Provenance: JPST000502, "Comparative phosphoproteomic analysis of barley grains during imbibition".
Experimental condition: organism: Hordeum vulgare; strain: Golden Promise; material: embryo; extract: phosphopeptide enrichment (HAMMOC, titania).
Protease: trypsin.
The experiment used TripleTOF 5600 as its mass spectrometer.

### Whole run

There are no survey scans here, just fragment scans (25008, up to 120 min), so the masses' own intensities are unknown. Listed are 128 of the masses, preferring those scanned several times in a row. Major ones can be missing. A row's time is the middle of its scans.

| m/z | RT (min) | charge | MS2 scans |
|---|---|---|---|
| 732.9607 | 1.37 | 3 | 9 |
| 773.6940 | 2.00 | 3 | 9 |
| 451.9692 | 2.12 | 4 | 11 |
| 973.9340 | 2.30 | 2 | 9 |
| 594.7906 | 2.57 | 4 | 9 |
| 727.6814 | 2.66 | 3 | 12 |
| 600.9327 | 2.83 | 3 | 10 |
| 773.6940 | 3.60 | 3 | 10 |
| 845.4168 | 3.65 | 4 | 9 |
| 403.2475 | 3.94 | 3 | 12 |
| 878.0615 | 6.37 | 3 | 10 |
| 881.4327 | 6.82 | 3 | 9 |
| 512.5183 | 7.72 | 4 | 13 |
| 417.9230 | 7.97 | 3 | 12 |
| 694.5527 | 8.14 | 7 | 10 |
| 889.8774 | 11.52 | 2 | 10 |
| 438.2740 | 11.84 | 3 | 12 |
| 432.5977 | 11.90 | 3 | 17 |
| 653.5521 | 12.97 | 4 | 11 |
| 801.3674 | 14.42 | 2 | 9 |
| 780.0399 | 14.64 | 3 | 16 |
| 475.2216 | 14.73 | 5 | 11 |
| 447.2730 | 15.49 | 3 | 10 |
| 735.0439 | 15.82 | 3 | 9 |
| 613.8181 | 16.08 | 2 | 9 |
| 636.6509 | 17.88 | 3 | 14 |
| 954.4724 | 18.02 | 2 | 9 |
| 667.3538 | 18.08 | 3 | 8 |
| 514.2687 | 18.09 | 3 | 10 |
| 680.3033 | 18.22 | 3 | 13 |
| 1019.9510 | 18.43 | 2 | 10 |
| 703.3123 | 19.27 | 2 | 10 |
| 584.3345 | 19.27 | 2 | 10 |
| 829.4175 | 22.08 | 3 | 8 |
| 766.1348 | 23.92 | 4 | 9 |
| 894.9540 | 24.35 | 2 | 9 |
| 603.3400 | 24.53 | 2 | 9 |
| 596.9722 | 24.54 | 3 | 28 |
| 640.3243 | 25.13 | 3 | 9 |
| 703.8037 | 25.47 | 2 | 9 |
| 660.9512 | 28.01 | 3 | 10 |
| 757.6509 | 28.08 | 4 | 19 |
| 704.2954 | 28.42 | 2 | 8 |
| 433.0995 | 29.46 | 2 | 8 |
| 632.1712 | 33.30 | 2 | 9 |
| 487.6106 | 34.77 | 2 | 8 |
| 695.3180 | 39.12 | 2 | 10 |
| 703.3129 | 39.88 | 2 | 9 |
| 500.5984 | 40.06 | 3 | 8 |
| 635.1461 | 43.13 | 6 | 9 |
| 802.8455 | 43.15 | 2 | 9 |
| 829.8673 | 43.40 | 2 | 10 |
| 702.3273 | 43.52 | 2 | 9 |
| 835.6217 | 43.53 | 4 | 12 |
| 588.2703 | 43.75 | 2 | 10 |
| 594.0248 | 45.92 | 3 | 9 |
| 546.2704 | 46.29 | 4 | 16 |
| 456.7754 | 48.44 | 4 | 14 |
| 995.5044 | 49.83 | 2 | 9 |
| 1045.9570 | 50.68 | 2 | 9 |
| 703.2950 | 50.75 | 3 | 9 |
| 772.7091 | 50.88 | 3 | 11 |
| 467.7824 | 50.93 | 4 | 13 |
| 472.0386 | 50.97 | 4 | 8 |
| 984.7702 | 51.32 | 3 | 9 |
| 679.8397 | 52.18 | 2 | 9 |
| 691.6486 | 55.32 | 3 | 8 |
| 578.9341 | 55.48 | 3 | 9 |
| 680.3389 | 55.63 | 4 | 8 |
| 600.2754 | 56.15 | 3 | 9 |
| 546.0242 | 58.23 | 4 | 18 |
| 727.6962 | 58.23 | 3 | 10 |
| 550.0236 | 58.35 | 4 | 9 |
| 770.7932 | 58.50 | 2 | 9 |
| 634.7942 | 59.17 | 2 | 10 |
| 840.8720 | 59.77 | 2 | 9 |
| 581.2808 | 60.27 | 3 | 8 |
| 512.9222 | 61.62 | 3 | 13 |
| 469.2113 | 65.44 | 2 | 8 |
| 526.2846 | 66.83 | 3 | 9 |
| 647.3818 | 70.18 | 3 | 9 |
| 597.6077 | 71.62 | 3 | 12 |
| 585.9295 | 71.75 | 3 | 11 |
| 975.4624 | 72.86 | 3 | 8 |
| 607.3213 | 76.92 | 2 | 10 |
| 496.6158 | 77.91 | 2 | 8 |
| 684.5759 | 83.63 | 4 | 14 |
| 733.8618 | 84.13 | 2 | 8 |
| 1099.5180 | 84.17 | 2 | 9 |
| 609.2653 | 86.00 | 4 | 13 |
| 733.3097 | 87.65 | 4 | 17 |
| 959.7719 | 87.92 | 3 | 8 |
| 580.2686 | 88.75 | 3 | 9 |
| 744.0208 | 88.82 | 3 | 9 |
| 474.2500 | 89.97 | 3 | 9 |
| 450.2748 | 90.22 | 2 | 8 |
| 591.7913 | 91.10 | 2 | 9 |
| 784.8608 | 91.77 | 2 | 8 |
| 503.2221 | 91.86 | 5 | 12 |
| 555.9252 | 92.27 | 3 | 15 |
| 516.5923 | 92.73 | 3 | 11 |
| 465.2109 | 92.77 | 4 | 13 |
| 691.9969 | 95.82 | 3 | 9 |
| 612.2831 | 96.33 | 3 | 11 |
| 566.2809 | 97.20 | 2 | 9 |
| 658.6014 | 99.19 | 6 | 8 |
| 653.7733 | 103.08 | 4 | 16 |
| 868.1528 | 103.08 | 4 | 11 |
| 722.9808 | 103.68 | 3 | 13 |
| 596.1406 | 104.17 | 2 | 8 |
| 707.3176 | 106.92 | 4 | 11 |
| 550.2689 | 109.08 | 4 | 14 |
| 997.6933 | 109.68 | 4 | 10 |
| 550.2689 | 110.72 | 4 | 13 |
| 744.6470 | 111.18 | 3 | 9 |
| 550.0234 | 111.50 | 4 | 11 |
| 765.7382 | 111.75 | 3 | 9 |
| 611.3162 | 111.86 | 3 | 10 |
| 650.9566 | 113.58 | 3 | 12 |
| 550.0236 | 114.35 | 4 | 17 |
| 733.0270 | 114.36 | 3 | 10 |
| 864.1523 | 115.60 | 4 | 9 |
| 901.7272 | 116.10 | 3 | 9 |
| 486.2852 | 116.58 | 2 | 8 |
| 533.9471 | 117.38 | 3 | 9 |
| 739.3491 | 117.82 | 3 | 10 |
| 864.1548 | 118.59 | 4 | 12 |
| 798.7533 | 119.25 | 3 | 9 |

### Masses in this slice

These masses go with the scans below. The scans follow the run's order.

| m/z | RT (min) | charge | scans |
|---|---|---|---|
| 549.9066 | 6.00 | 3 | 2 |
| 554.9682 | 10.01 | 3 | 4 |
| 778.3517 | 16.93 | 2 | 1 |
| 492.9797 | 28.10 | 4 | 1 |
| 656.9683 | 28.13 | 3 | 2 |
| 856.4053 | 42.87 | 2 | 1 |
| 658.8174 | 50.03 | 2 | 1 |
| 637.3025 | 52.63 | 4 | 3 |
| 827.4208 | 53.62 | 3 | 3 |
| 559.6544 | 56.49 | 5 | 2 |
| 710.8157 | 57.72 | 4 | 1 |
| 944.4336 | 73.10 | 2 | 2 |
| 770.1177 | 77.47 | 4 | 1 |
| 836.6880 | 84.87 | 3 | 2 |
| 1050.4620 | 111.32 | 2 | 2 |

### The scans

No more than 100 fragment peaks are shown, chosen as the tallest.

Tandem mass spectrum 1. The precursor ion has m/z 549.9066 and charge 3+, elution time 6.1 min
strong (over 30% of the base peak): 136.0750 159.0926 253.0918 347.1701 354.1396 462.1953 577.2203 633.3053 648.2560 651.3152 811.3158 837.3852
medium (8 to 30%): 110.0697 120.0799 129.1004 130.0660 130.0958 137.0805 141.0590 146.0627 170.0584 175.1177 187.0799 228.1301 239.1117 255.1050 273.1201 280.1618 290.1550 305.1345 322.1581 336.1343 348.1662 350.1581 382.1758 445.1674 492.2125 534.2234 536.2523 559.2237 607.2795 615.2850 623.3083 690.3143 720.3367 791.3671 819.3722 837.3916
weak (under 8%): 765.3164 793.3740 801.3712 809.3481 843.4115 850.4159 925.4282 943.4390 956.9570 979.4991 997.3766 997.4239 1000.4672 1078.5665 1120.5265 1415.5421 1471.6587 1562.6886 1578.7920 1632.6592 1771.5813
Best hit: DHTPTVWYADN[+0.9840]GDR
P(correct): 99%
Peak assignments: 648.2560 [y6]; 347.1701 [y3]; 811.3158 [y7]; 462.1953 [y4]; 354.1396 [b3]; 577.2203 [y5]; 253.0918 [b2]; 136.0750 [Y immonium]; 159.0926 [W immonium]; 651.3152 [b6]; 633.3053 [b6-H2O]; 175.1177 [y1]; 110.0697 [H immonium]; 819.3722 [b7-H2O]; 336.1343 [b3-H2O]; 445.1674 [y4-NH3]; 536.2523 [b9++]; 534.2234 [b5-H2O]; 837.3916 [b7]; 273.1201 [y2-NH3]; 239.1117 [int HT]; 1000.4672 [b8]

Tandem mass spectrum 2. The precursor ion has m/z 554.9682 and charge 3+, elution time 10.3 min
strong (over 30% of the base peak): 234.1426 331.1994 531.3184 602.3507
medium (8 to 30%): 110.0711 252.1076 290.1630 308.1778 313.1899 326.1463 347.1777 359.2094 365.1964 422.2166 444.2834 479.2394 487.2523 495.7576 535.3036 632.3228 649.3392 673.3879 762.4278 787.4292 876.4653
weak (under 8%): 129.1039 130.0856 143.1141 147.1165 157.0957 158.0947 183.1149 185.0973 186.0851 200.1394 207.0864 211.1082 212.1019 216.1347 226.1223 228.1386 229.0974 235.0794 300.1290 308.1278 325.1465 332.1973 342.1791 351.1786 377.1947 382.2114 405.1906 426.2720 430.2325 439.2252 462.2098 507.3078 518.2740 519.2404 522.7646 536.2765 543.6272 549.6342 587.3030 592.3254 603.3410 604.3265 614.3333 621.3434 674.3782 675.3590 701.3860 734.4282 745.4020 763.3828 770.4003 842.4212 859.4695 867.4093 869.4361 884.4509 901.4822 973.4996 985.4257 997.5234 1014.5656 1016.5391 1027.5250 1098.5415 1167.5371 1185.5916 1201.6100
Best hit: GIHNLNLNNAASIPSK
P(correct): 99%
Peak assignments: 331.1994 [y3]; 602.3507 [y6]; 531.3184 [y5]; 234.1426 [y2]; 649.3392 [b6]; 422.2166 [b4]; 762.4278 [b7]; 252.1076 [int HN]; 673.3879 [y7]; 787.4292 [y8]; 110.0711 [H immonium]; 632.3228 [b6-NH3]; 535.3036 [b5]; 290.1630 [b3-H2O]; 313.1899 [y3-H2O]; 479.2394 [int HNLN]; 495.7576 [b9++]; 444.2834 [y4]; 876.4653 [b8]; 308.1778 [b3]; 365.1964 [int IHN]; 487.2523 [b9-NH3++]; 522.7646 [b10-NH3++]; 430.2325 [b8-NH3++]; 507.3078 [a5]; 129.1039 [y1-H2O]; 216.1347 [y2-H2O]; 884.4509 [y9-NH3]; 300.1290 [int NNA]; 405.1906 [b4-NH3]; 745.4020 [b7-NH3]; 621.3434 [y12++]; 901.4822 [y9]; 770.4003 [y8-NH3]; 157.0957 [y3-H2O++]; 342.1791 [int NLN]; 426.2720 [y4-H2O]; 518.2740 [b5-NH3]; 734.4282 [a7]; 130.0856 [y1-NH3]; 973.4996 [b9-NH3]; 1014.5656 [y10]; 1201.6100 [b12-H2O]; 997.5234 [y10-NH3]

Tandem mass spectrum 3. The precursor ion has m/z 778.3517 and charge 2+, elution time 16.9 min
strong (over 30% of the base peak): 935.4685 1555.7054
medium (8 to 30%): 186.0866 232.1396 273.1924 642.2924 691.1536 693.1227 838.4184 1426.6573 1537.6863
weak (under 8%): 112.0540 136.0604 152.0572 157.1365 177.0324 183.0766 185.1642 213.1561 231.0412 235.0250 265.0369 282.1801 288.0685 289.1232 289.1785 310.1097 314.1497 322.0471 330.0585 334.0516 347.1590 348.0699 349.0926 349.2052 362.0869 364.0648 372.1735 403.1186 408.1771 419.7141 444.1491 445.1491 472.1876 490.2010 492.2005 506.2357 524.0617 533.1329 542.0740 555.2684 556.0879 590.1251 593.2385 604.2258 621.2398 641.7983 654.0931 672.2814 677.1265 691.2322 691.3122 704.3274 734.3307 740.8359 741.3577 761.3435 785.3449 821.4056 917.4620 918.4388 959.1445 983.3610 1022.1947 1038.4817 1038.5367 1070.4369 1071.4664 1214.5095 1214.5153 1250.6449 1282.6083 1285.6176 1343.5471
Best hit: LVC[+305.0682]PPVSAHDGR
P(correct): 90%
Peak assignments: 1555.7054 [prec]; 935.4685 [y9]; 838.4184 [y8]; 642.2924 [y6]; 232.1396 [y2]; 621.2398 [b3]; 918.4388 [y9-NH3]; 741.3577 [y7]; 1343.5471 [y10]; 672.2814 [y10++]; 917.4620 [y9-H2O]; 185.1642 [a2]; 555.2684 [y5]; 213.1561 [b2]; 419.7141 [y8++]; 593.2385 [a3]; 821.4056 [y8-NH3]

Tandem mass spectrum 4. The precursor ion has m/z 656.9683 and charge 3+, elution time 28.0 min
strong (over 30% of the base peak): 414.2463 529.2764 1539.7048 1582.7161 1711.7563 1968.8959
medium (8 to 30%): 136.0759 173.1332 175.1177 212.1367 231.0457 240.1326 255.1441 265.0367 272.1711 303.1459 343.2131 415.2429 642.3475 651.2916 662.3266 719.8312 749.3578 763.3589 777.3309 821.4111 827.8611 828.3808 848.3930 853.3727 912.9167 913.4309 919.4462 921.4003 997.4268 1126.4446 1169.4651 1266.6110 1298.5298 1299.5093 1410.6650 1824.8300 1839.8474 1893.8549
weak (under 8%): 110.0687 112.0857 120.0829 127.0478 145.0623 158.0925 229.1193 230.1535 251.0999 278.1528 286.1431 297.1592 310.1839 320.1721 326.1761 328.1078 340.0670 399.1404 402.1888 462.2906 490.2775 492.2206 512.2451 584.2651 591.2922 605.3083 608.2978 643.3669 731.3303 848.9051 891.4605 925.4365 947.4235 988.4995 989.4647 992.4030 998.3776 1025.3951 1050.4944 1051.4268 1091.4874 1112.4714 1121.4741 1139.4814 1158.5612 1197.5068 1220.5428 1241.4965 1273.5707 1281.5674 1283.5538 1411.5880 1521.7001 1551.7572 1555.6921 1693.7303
Best hit: GSIGDYRVAC[+305.0682]LDAAPR
P(correct): 85%
Peak assignments: 414.2463 [y4]; 1968.8959 [prec]; 1711.7563 [y13]; 529.2764 [y5]; 1539.7048 [y11]; 255.1441 [y2-NH3]; 642.3475 [y6]; 272.1711 [y2]; 1893.8549 [y15-H2O]; 240.1326 [b3-H2O]; 912.9167 [y14++]; 175.1177 [y1]; 651.2916 [prec-NH3+++]; 343.2131 [y3]; 136.0759 [Y immonium]; 749.3578 [b7]; 827.8611 [y12++]; 1824.8300 [y14]; 919.4462 [b9]; 229.1193 [int LD]; 326.1761 [y3-NH3]; 947.4235 [y15-H2O++]; 230.1535 [a3]; 1521.7001 [y11-H2O]; 492.2206 [int GDYR]; 320.1721 [int YR]; 145.0623 [b2]; 158.0925 [y1-NH3]; 1121.4741 [y8]; 112.0857 [R-NH3 immonium]; 127.0478 [b2-H2O]; 1693.7303 [y13-H2O]; 512.2451 [y5-NH3]; 1220.5428 [y9]; 297.1592 [b4-H2O]; 490.2775 [int YRVA]

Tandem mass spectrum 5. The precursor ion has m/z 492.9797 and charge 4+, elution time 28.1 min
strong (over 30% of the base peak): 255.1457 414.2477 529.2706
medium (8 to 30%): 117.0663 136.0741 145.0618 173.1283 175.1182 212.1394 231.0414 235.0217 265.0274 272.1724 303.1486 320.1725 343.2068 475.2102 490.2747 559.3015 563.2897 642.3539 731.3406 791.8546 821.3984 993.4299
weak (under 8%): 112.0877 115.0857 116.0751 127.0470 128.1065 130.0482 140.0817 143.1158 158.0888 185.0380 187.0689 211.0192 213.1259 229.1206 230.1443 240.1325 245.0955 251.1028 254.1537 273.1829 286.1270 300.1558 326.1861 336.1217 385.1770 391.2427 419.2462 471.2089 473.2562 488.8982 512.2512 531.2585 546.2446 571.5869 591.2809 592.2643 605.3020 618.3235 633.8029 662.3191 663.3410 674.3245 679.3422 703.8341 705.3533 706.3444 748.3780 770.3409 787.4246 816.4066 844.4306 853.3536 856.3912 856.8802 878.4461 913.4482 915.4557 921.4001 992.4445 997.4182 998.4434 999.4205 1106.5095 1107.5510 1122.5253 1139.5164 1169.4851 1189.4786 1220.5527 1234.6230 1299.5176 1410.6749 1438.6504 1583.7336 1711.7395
The same neutral mass as scan 4, in a different charge state and at about the same time. Shared peaks include scan 4's y1, y2, y3, y4, y5, y6, y9 and y13.
Best hit: GSIGDYRVAC[+305.0682]LDAAPR
P(correct): 70%
Peak assignments: 414.2477 [y4]; 529.2706 [y5]; 255.1457 [y2-NH3]; 272.1724 [y2]; 136.0741 [Y immonium]; 731.3406 [b7-H2O]; 175.1182 [y1]; 343.2068 [y3]; 320.1725 [int YR]; 642.3539 [y6]; 490.2747 [int YRVA]; 145.0618 [b2]; 117.0663 [a2]; 512.2512 [y5-NH3]; 187.0689 [int DA]; 112.0877 [R-NH3 immonium]; 240.1325 [b3-H2O]; 1711.7395 [y13]; 856.3912 [y13++]; 326.1861 [y3-NH3]; 770.3409 [y11++]; 300.1558 [int LDA]; 1220.5527 [y9]

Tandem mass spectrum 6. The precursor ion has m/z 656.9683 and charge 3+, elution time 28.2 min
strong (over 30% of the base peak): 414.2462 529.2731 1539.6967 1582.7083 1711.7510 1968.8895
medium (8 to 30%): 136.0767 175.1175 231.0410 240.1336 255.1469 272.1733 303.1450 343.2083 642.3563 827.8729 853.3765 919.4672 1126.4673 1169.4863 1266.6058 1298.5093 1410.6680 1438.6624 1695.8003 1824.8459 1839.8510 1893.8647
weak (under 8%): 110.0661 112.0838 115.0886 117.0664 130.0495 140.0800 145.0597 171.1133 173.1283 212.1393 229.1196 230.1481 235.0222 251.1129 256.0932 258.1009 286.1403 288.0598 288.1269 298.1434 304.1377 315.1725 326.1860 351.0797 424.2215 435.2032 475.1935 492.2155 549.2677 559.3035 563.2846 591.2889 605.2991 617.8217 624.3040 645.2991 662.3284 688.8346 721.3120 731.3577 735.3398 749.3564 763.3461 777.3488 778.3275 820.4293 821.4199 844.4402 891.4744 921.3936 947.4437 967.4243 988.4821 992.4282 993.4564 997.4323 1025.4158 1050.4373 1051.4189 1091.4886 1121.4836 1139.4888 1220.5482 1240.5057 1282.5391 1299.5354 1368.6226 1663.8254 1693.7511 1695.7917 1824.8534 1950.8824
Same precursor as scan 4 and at about the same time. The peaks in common include that scan's y5, y6, y8, y9, y11, y12++, y13 and y14.
Best hit: GSIGDYRVAC[+305.0682]LDAAPR
P(correct): 90%
Peak assignments: 414.2462 [y4]; 1968.8895 [prec]; 1711.7510 [y13]; 529.2731 [y5]; 1539.6967 [y11]; 255.1469 [y2-NH3]; 272.1733 [y2]; 240.1336 [b3-H2O]; 642.3563 [y6]; 343.2083 [y3]; 827.8729 [y12++]; 919.4672 [b9]; 1893.8647 [y15-H2O]; 1824.8459 [y14]; 136.0767 [Y immonium]; 175.1175 [y1]; 749.3564 [b7]; 731.3577 [b7-H2O]; 1693.7511 [y13-H2O]; 1050.4373 [y7]; 947.4437 [y15-H2O++]; 778.3275 [b12++]; 230.1481 [a3]; 326.1860 [y3-NH3]; 315.1725 [b4]; 117.0664 [a2]; 145.0597 [b2]; 1121.4836 [y8]; 1220.5482 [y9]; 229.1196 [int LD]; 891.4744 [a9]; 286.1403 [int IGD]; 688.8346 [y10++]; 171.1133 [int IG]

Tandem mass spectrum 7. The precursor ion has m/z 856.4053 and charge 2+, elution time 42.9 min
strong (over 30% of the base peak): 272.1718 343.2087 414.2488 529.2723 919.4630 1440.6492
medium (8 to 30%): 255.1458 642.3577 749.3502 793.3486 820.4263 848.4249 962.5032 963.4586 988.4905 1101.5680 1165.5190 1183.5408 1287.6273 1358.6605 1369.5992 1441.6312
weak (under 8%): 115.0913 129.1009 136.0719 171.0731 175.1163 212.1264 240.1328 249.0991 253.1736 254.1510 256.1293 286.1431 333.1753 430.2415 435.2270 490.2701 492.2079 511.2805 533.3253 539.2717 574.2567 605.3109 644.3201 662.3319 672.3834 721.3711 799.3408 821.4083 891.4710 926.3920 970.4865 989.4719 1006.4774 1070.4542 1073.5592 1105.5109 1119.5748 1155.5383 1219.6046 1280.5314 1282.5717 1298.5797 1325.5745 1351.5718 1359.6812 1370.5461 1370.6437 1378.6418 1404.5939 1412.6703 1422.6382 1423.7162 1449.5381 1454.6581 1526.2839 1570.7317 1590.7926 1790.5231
Relative to scan 4, this peptide measures about 257.09 Da lighter. The peaks in common include that scan's b7, b9, y1, y2, y3, y4, y5 and y6. Moved by the same mass: scan 4's y9 to 963.4586, y13 to 1454.6581.
Best hit: GSIGDYRVAC[+47.9847]LDAAPR
P(correct): 90%
Peak assignments: 272.1718 [y2]; 343.2087 [y3]; 529.2723 [y5]; 414.2488 [y4]; 1440.6492 [b14]; 919.4630 [b9]; 642.3577 [y6]; 749.3502 [b7]; 1369.5992 [b13]; 848.4249 [b8]; 1183.5408 [b11]; 255.1458 [y2-NH3]; 820.4263 [a8]; 1165.5190 [b11-H2O]; 963.4586 [y9]; 793.3486 [y7]; 891.4710 [a9]; 175.1163 [y1]; 1298.5797 [b12]; 1351.5718 [b13-H2O]; 1422.6382 [b14-H2O]; 1119.5748 [y10]; 1155.5383 [a11]; 1070.4542 [b10]; 240.1328 [b3-H2O]; 1454.6581 [y13]

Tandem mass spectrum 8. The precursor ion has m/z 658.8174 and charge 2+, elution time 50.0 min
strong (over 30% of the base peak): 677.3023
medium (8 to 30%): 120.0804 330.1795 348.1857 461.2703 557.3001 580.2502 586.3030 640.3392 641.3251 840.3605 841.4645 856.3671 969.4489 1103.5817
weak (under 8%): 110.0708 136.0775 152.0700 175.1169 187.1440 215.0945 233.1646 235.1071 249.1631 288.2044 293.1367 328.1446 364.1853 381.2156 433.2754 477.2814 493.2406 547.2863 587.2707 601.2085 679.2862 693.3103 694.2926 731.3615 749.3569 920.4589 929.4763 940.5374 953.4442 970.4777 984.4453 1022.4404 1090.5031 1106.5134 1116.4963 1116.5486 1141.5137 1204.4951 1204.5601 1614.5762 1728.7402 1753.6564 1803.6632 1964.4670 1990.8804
Best hit: FSLIESNAS[+79.9663]IR
P(correct): 25%
Peak assignments: 856.3671 [y7]; 120.0804 [F immonium]; 348.1857 [b3]; 330.1795 [b3-H2O]; 969.4489 [y8]; 461.2703 [b4]; 288.2044 [y2]; 175.1169 [y1]; 235.1071 [b2]

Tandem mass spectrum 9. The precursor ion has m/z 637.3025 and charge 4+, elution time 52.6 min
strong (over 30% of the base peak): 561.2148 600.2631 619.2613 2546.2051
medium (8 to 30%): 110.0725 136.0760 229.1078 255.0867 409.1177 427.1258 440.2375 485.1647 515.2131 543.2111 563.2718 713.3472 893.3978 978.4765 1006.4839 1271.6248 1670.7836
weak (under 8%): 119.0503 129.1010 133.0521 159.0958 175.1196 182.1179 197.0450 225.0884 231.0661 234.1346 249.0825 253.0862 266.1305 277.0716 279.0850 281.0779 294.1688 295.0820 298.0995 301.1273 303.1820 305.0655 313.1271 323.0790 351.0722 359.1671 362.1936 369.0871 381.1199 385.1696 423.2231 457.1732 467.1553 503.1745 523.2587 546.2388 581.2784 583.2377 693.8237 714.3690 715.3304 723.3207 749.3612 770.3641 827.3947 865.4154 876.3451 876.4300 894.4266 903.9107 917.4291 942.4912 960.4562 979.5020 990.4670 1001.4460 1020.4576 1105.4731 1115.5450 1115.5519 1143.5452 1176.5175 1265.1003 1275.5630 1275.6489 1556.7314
Best hit: HRGPDWSGLHQVADNYLC[+57.0215]HQR
P(correct): 99%
Peak assignments: 2546.2051 [prec]; 600.2631 [y4]; 563.2718 [b5]; 110.0725 [H immonium]; 713.3472 [y5]; 440.2375 [y3]; 1670.7836 [b15]; 1006.4839 [b9]; 1271.6248 [b11]; 893.3978 [b8]; 136.0760 [Y immonium]; 303.1820 [y2]; 1556.7314 [b14]; 175.1196 [y1]; 294.1688 [b2]; 1176.5175 [y9]; 876.4300 [y6]; 827.3947 [y13++]; 583.2377 [y4-NH3]; 770.3641 [b14-NH3++]; 1115.5519 [a10]; 917.4291 [b16++]; 546.2388 [b5-NH3]; 693.8237 [y11-NH3++]; 1143.5452 [b10]; 1105.4731 [y8]; 749.3612 [b6]; 990.4670 [y7]

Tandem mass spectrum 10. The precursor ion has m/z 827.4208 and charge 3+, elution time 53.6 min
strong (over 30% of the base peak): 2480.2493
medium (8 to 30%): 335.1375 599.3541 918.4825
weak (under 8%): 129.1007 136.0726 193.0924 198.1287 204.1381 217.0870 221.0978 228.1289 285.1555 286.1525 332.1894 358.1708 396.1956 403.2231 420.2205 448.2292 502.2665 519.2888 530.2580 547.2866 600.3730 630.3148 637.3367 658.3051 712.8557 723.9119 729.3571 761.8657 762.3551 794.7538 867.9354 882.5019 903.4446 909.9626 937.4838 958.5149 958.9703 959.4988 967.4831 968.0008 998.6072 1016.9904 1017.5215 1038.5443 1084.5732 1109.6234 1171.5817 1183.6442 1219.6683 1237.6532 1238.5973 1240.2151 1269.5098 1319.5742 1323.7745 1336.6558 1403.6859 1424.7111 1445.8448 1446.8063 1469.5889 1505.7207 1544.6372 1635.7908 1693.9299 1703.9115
Best hit: YGNLVQAVIPRPHPS[+79.9663]GDPVAGAGK
P(correct): 99%
Peak assignments: 2480.2493 [prec]; 599.3541 [y7]; 335.1375 [b3]; 918.4825 [y19-H3PO4++]; 403.2231 [y5]; 547.2866 [b5]; 530.2580 [b5-NH3]; 761.8657 [y15++]; 967.4831 [y19++]; 903.4446 [y18++]; 285.1555 [int GNL]; 332.1894 [y4]; 204.1381 [y2]; 867.9354 [y17++]; 1635.7908 [y16]; 519.2888 [a5]; 729.3571 [b7-NH3]; 794.7538 [prec-H3PO4+++]; 937.4838 [y11-H3PO4]; 958.9703 [y19-NH3++]; 129.1007 [y1-H2O]; 1038.5443 [b10-NH3]; 1171.5817 [y13-H3PO4]; 1424.7111 [y15-H3PO4]

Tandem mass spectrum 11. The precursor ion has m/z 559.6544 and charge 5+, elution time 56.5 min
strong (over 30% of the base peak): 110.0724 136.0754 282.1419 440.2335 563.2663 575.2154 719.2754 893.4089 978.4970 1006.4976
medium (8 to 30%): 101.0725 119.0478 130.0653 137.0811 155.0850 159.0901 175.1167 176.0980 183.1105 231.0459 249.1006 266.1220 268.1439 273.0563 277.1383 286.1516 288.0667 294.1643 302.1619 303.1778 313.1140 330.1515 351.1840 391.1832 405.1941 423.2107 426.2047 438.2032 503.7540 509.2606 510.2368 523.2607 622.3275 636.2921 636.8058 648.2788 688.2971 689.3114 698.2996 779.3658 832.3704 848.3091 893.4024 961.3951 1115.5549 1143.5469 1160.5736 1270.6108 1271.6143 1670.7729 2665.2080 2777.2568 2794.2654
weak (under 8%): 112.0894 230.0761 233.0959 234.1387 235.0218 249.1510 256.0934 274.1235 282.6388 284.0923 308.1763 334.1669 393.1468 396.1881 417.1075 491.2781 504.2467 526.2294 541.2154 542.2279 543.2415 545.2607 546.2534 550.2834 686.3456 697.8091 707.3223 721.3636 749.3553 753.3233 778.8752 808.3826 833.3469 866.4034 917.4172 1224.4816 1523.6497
Compared with scan 9, the neutral mass is about 248.05 Da heavier. The peaks in common include scan 9's b9, b10, b11, b15, b16++, y1, y2 and y3. Shifted by that mass: scan 9's y4 to 848.3091, y5 to 961.3951.
Best hit: HRGPDWSGLHQVADNYLC[+305.0682]HQR
P(correct): 90%
Peak assignments: 110.0724 [H immonium]; 563.2663 [b5]; 978.4970 [a9]; 440.2335 [y3]; 136.0754 [Y immonium]; 1006.4976 [b9]; 282.1419 [b5++]; 294.1643 [b2]; 303.1778 [y2]; 848.3091 [y4]; 893.4024 [b8]; 277.1383 [b2-NH3]; 286.1516 [y2-NH3]; 961.3951 [y5]; 159.0901 [W immonium]; 1143.5469 [b10]; 1271.6143 [b11]; 1115.5549 [a10]; 175.1167 [y1]; 503.7540 [b9++]; 1670.7729 [b15]; 101.0725 [Q immonium]; 438.2032 [b8-H2O++]; 423.2107 [y3-NH3]; 176.0980 [b3++]; 351.1840 [b3]; 749.3553 [b6]; 230.0761 [int DN]; 778.8752 [b14++]; 1523.6497 [y10]; 917.4172 [b16++]; 753.3233 [y10-H2O++]; 334.1669 [b3-NH3]; 545.2607 [b5-H2O]; 721.3636 [b13++]

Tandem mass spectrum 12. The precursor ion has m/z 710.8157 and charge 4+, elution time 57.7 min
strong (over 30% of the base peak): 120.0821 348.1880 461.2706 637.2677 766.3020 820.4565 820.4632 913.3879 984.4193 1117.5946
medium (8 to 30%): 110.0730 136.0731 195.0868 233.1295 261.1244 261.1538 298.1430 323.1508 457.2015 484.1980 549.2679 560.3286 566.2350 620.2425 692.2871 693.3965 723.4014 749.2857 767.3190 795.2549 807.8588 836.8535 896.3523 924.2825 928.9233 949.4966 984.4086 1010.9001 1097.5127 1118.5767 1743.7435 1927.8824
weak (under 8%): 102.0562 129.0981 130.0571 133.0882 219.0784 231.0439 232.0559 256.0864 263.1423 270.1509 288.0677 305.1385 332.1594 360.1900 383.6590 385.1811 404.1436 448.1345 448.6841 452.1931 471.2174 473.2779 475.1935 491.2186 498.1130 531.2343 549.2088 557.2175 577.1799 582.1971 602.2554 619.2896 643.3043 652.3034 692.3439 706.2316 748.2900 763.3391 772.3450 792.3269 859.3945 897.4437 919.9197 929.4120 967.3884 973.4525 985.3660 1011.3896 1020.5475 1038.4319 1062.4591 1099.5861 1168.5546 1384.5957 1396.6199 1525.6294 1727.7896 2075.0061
Best hit: GHQENAEFALAM[+15.9949]C[+305.0682]PAEPYVLSGGK
P(correct): 90%
Peak assignments: 820.4565 [y8]; 766.3020 [b7]; 637.2677 [b6]; 120.0821 [F immonium]; 348.1880 [y4]; 461.2706 [y5]; 1117.5946 [y11]; 984.4193 [b9]; 913.3879 [b8]; 1743.7435 [y14]; 566.2350 [b5]; 723.4014 [y7]; 323.1508 [b3]; 928.9233 [y15++]; 261.1244 [int PY]; 1010.9001 [b16++]; 457.2015 [b8++]; 298.1430 [int PAE]; 136.0731 [Y immonium]; 896.3523 [b8-NH3]; 949.4966 [y9]; 195.0868 [b2]; 233.1295 [int PY-CO]; 620.2425 [b6-NH3]; 1927.8824 [y16]; 836.8535 [y13++]; 749.2857 [b7-NH3]; 261.1538 [y3]; 484.1980 [b9-NH3++]; 110.0730 [H immonium]; 1097.5127 [b10]; 360.1900 [int PYV]; 577.1799 [int C[+305.0682]PA]; 1020.5475 [y10]; 383.6590 [b7++]; 452.1931 [b4]; 549.2088 [b5-NH3]; 748.2900 [b7-H2O]; 448.6841 [b8-NH3++]; 763.3391 [y12++]; 919.9197 [y15-H2O++]; 967.3884 [b9-NH3]; 102.0562 [E immonium]; 219.0784 [int AM[+15.9949]]; 263.1423 [int YV]; 305.1385 [b3-H2O]; 473.2779 [int PYVL]; 1099.5861 [y11-H2O]; 1168.5546 [b11]

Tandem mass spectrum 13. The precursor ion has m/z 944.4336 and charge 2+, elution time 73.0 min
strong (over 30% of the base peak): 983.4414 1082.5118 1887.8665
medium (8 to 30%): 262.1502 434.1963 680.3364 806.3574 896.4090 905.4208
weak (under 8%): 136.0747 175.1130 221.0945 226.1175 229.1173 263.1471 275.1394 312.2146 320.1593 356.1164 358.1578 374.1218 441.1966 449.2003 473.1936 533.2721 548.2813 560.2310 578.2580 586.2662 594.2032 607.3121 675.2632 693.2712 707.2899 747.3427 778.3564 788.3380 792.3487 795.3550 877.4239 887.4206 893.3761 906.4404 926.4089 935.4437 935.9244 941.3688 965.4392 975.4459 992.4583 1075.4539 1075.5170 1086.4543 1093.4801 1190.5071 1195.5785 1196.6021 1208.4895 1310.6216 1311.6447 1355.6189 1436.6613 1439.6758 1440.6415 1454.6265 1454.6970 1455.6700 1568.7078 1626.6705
Best hit: GYVEEDLVSTDFVGDSR
P(correct): 99%
Peak assignments: 1887.8665 [prec]; 983.4414 [y9]; 1082.5118 [y10]; 905.4208 [b8]; 806.3574 [b7]; 434.1963 [y4]; 896.4090 [y8]; 262.1502 [y2]; 680.3364 [y6]; 1568.7078 [y14]; 1310.6216 [y12]; 1195.5785 [y11]; 992.4583 [b9]; 795.3550 [y7]; 1439.6758 [y13]; 693.2712 [b6]; 533.2721 [y5]; 935.4437 [prec-H2O++]; 965.4392 [y9-H2O]; 449.2003 [b4]; 320.1593 [b3]; 788.3380 [b7-H2O]; 887.4206 [b8-H2O]; 935.9244 [prec-NH3++]; 221.0945 [b2]; 877.4239 [a8]; 778.3564 [a7]; 229.1173 [int VE]; 675.2632 [b6-H2O]; 560.2310 [b5-H2O]; 358.1578 [int VEE]; 374.1218 [int EED]; 1190.5071 [b11-H2O]; 1355.6189 [b12]; 136.0747 [Y immonium]; 1436.6613 [b13-H2O]

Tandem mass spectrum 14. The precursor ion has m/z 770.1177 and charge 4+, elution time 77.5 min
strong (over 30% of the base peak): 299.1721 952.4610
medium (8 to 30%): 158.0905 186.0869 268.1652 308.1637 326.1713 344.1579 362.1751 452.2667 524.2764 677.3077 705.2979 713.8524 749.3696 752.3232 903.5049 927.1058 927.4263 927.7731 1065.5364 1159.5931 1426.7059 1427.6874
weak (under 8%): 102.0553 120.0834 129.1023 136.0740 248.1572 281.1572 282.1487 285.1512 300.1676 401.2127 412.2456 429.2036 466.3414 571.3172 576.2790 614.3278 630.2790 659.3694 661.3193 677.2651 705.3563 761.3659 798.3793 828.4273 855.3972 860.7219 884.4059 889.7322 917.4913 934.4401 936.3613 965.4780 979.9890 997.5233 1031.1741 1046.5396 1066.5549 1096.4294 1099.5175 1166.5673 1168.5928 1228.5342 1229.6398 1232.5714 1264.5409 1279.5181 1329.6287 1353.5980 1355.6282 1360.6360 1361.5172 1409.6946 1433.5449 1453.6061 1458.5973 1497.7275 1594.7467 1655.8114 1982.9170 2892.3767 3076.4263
Best hit: NALLSDVC[+305.0682]ISTSAAPTYLPGHHFETK
P(correct): 80%
Peak assignments: 952.4610 [y8]; 299.1721 [b3]; 713.8524 [y12++]; 158.0905 [a2]; 1065.5364 [y9]; 1426.7059 [y12]; 749.3696 [y13++]; 268.1652 [int LPG]; 186.0869 [b2]; 524.2764 [y4]; 927.1058 [y23+++]; 282.1487 [b3-NH3]; 855.3972 [y7]; 661.3193 [y5]; 281.1572 [b3-H2O]; 136.0740 [Y immonium]; 934.4401 [y8-H2O]; 705.3563 [y12-NH3++]; 1497.7275 [y13]; 248.1572 [y2]; 798.3793 [y6]; 2892.3767 [y24]; 828.4273 [y15++]; 120.0834 [F immonium]; 129.1023 [y1-H2O]; 102.0553 [E immonium]; 1409.6946 [y12-NH3]; 1232.5714 [y20++]; 1655.8114 [y15]

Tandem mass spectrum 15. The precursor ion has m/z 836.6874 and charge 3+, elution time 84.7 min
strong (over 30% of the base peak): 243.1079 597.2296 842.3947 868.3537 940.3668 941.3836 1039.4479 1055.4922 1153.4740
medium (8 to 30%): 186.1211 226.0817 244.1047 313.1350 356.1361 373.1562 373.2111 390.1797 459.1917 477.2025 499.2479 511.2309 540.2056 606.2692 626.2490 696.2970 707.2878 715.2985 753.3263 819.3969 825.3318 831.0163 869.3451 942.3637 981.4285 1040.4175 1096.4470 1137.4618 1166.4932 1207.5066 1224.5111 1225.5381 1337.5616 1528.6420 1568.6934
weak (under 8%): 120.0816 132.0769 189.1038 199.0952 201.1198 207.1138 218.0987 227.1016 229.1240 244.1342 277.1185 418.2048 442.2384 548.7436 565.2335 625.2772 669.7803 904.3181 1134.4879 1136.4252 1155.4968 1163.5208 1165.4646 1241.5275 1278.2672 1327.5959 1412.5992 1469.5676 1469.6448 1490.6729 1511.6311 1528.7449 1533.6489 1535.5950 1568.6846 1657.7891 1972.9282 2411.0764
Best hit: NQFSFEDIDSTANVDEVGS[+79.9663]PEK
P(correct): 99%
Peak assignments: 940.3668 [y8]; 842.3947 [y8-H3PO4]; 1153.4740 [y10]; 597.2296 [y5]; 1055.4922 [y10-H3PO4]; 243.1079 [b2]; 868.3537 [b7]; 1039.4479 [y9]; 499.2479 [y5-H3PO4]; 696.2970 [y6]; 390.1797 [b3]; 373.2111 [y3]; 981.4285 [b8]; 1096.4470 [b9]; 1224.5111 [y11]; 753.3263 [b6]; 540.2056 [y4]; 606.2692 [b5-H2O]; 1337.5616 [b12-H2O]; 226.0817 [b2-NH3]; 825.3318 [y7]; 459.1917 [b4-H2O]; 477.2025 [b4]; 831.0163 [prec-NH3+++]; 373.1562 [b3-NH3]; 1207.5066 [y11-NH3]; 120.0816 [F immonium]; 227.1016 [int PE]; 277.1185 [int FE]; 442.2384 [y4-H3PO4]; 1165.4646 [b10-H2O]; 1568.6846 [b14]; 1412.5992 [y13]; 1469.6448 [b13]

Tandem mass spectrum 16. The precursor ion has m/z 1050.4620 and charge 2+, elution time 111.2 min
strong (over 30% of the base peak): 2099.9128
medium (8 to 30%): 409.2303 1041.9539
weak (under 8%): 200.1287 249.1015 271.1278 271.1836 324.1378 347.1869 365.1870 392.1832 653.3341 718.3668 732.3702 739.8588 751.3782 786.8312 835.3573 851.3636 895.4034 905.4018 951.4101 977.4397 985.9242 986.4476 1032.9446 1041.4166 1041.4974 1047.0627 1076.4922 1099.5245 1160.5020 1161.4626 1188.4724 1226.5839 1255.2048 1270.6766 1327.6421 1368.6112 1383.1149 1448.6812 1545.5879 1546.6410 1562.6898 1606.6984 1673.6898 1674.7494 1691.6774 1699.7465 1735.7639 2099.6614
Best hit: QHVC[+305.0682]TFALYAHDPHR
P(correct): 40%
Peak assignments: 1041.9539 [prec-NH3++]; 409.2303 [y3]; 895.4034 [y7]; 986.4476 [y14++]; 1327.6421 [y11]; 1673.6898 [b12-H2O]; 977.4397 [y14-H2O++]; 249.1015 [b2-NH3]; 347.1869 [b3-H2O]; 365.1870 [b3]; 1188.4724 [b8-NH3]; 1226.5839 [y10]; 1735.7639 [y12]; 1691.6774 [b12]

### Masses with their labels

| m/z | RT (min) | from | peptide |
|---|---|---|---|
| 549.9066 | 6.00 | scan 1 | DHTPTVWYADN[+0.9840]GDR |
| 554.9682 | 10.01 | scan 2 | GIHNLNLNNAASIPSK |
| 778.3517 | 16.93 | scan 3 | LVC[+305.0682]PPVSAHDGR |
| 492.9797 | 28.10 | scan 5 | GSIGDYRVAC[+305.0682]LDAAPR (uncertain) |
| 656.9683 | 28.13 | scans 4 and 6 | GSIGDYRVAC[+305.0682]LDAAPR |
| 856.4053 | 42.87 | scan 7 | GSIGDYRVAC[+47.9847]LDAAPR |
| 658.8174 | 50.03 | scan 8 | FSLIESNAS[+79.9663]IR (only a guess) |
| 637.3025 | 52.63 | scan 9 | HRGPDWSGLHQVADNYLC[+57.0215]HQR |
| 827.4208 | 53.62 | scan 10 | YGNLVQAVIPRPHPS[+79.9663]GDPVAGAGK |
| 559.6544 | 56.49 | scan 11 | HRGPDWSGLHQVADNYLC[+305.0682]HQR |
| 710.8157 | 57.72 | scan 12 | GHQENAEFALAM[+15.9949]C[+305.0682]PAEPYVLSGGK |
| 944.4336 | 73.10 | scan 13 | GYVEEDLVSTDFVGDSR |
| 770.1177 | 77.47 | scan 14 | NALLSDVC[+305.0682]ISTSAAPTYLPGHHFETK (uncertain) |
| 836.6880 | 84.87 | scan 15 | NQFSFEDIDSTANVDEVGS[+79.9663]PEK |
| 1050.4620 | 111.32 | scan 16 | QHVC[+305.0682]TFALYAHDPHR (only a guess) |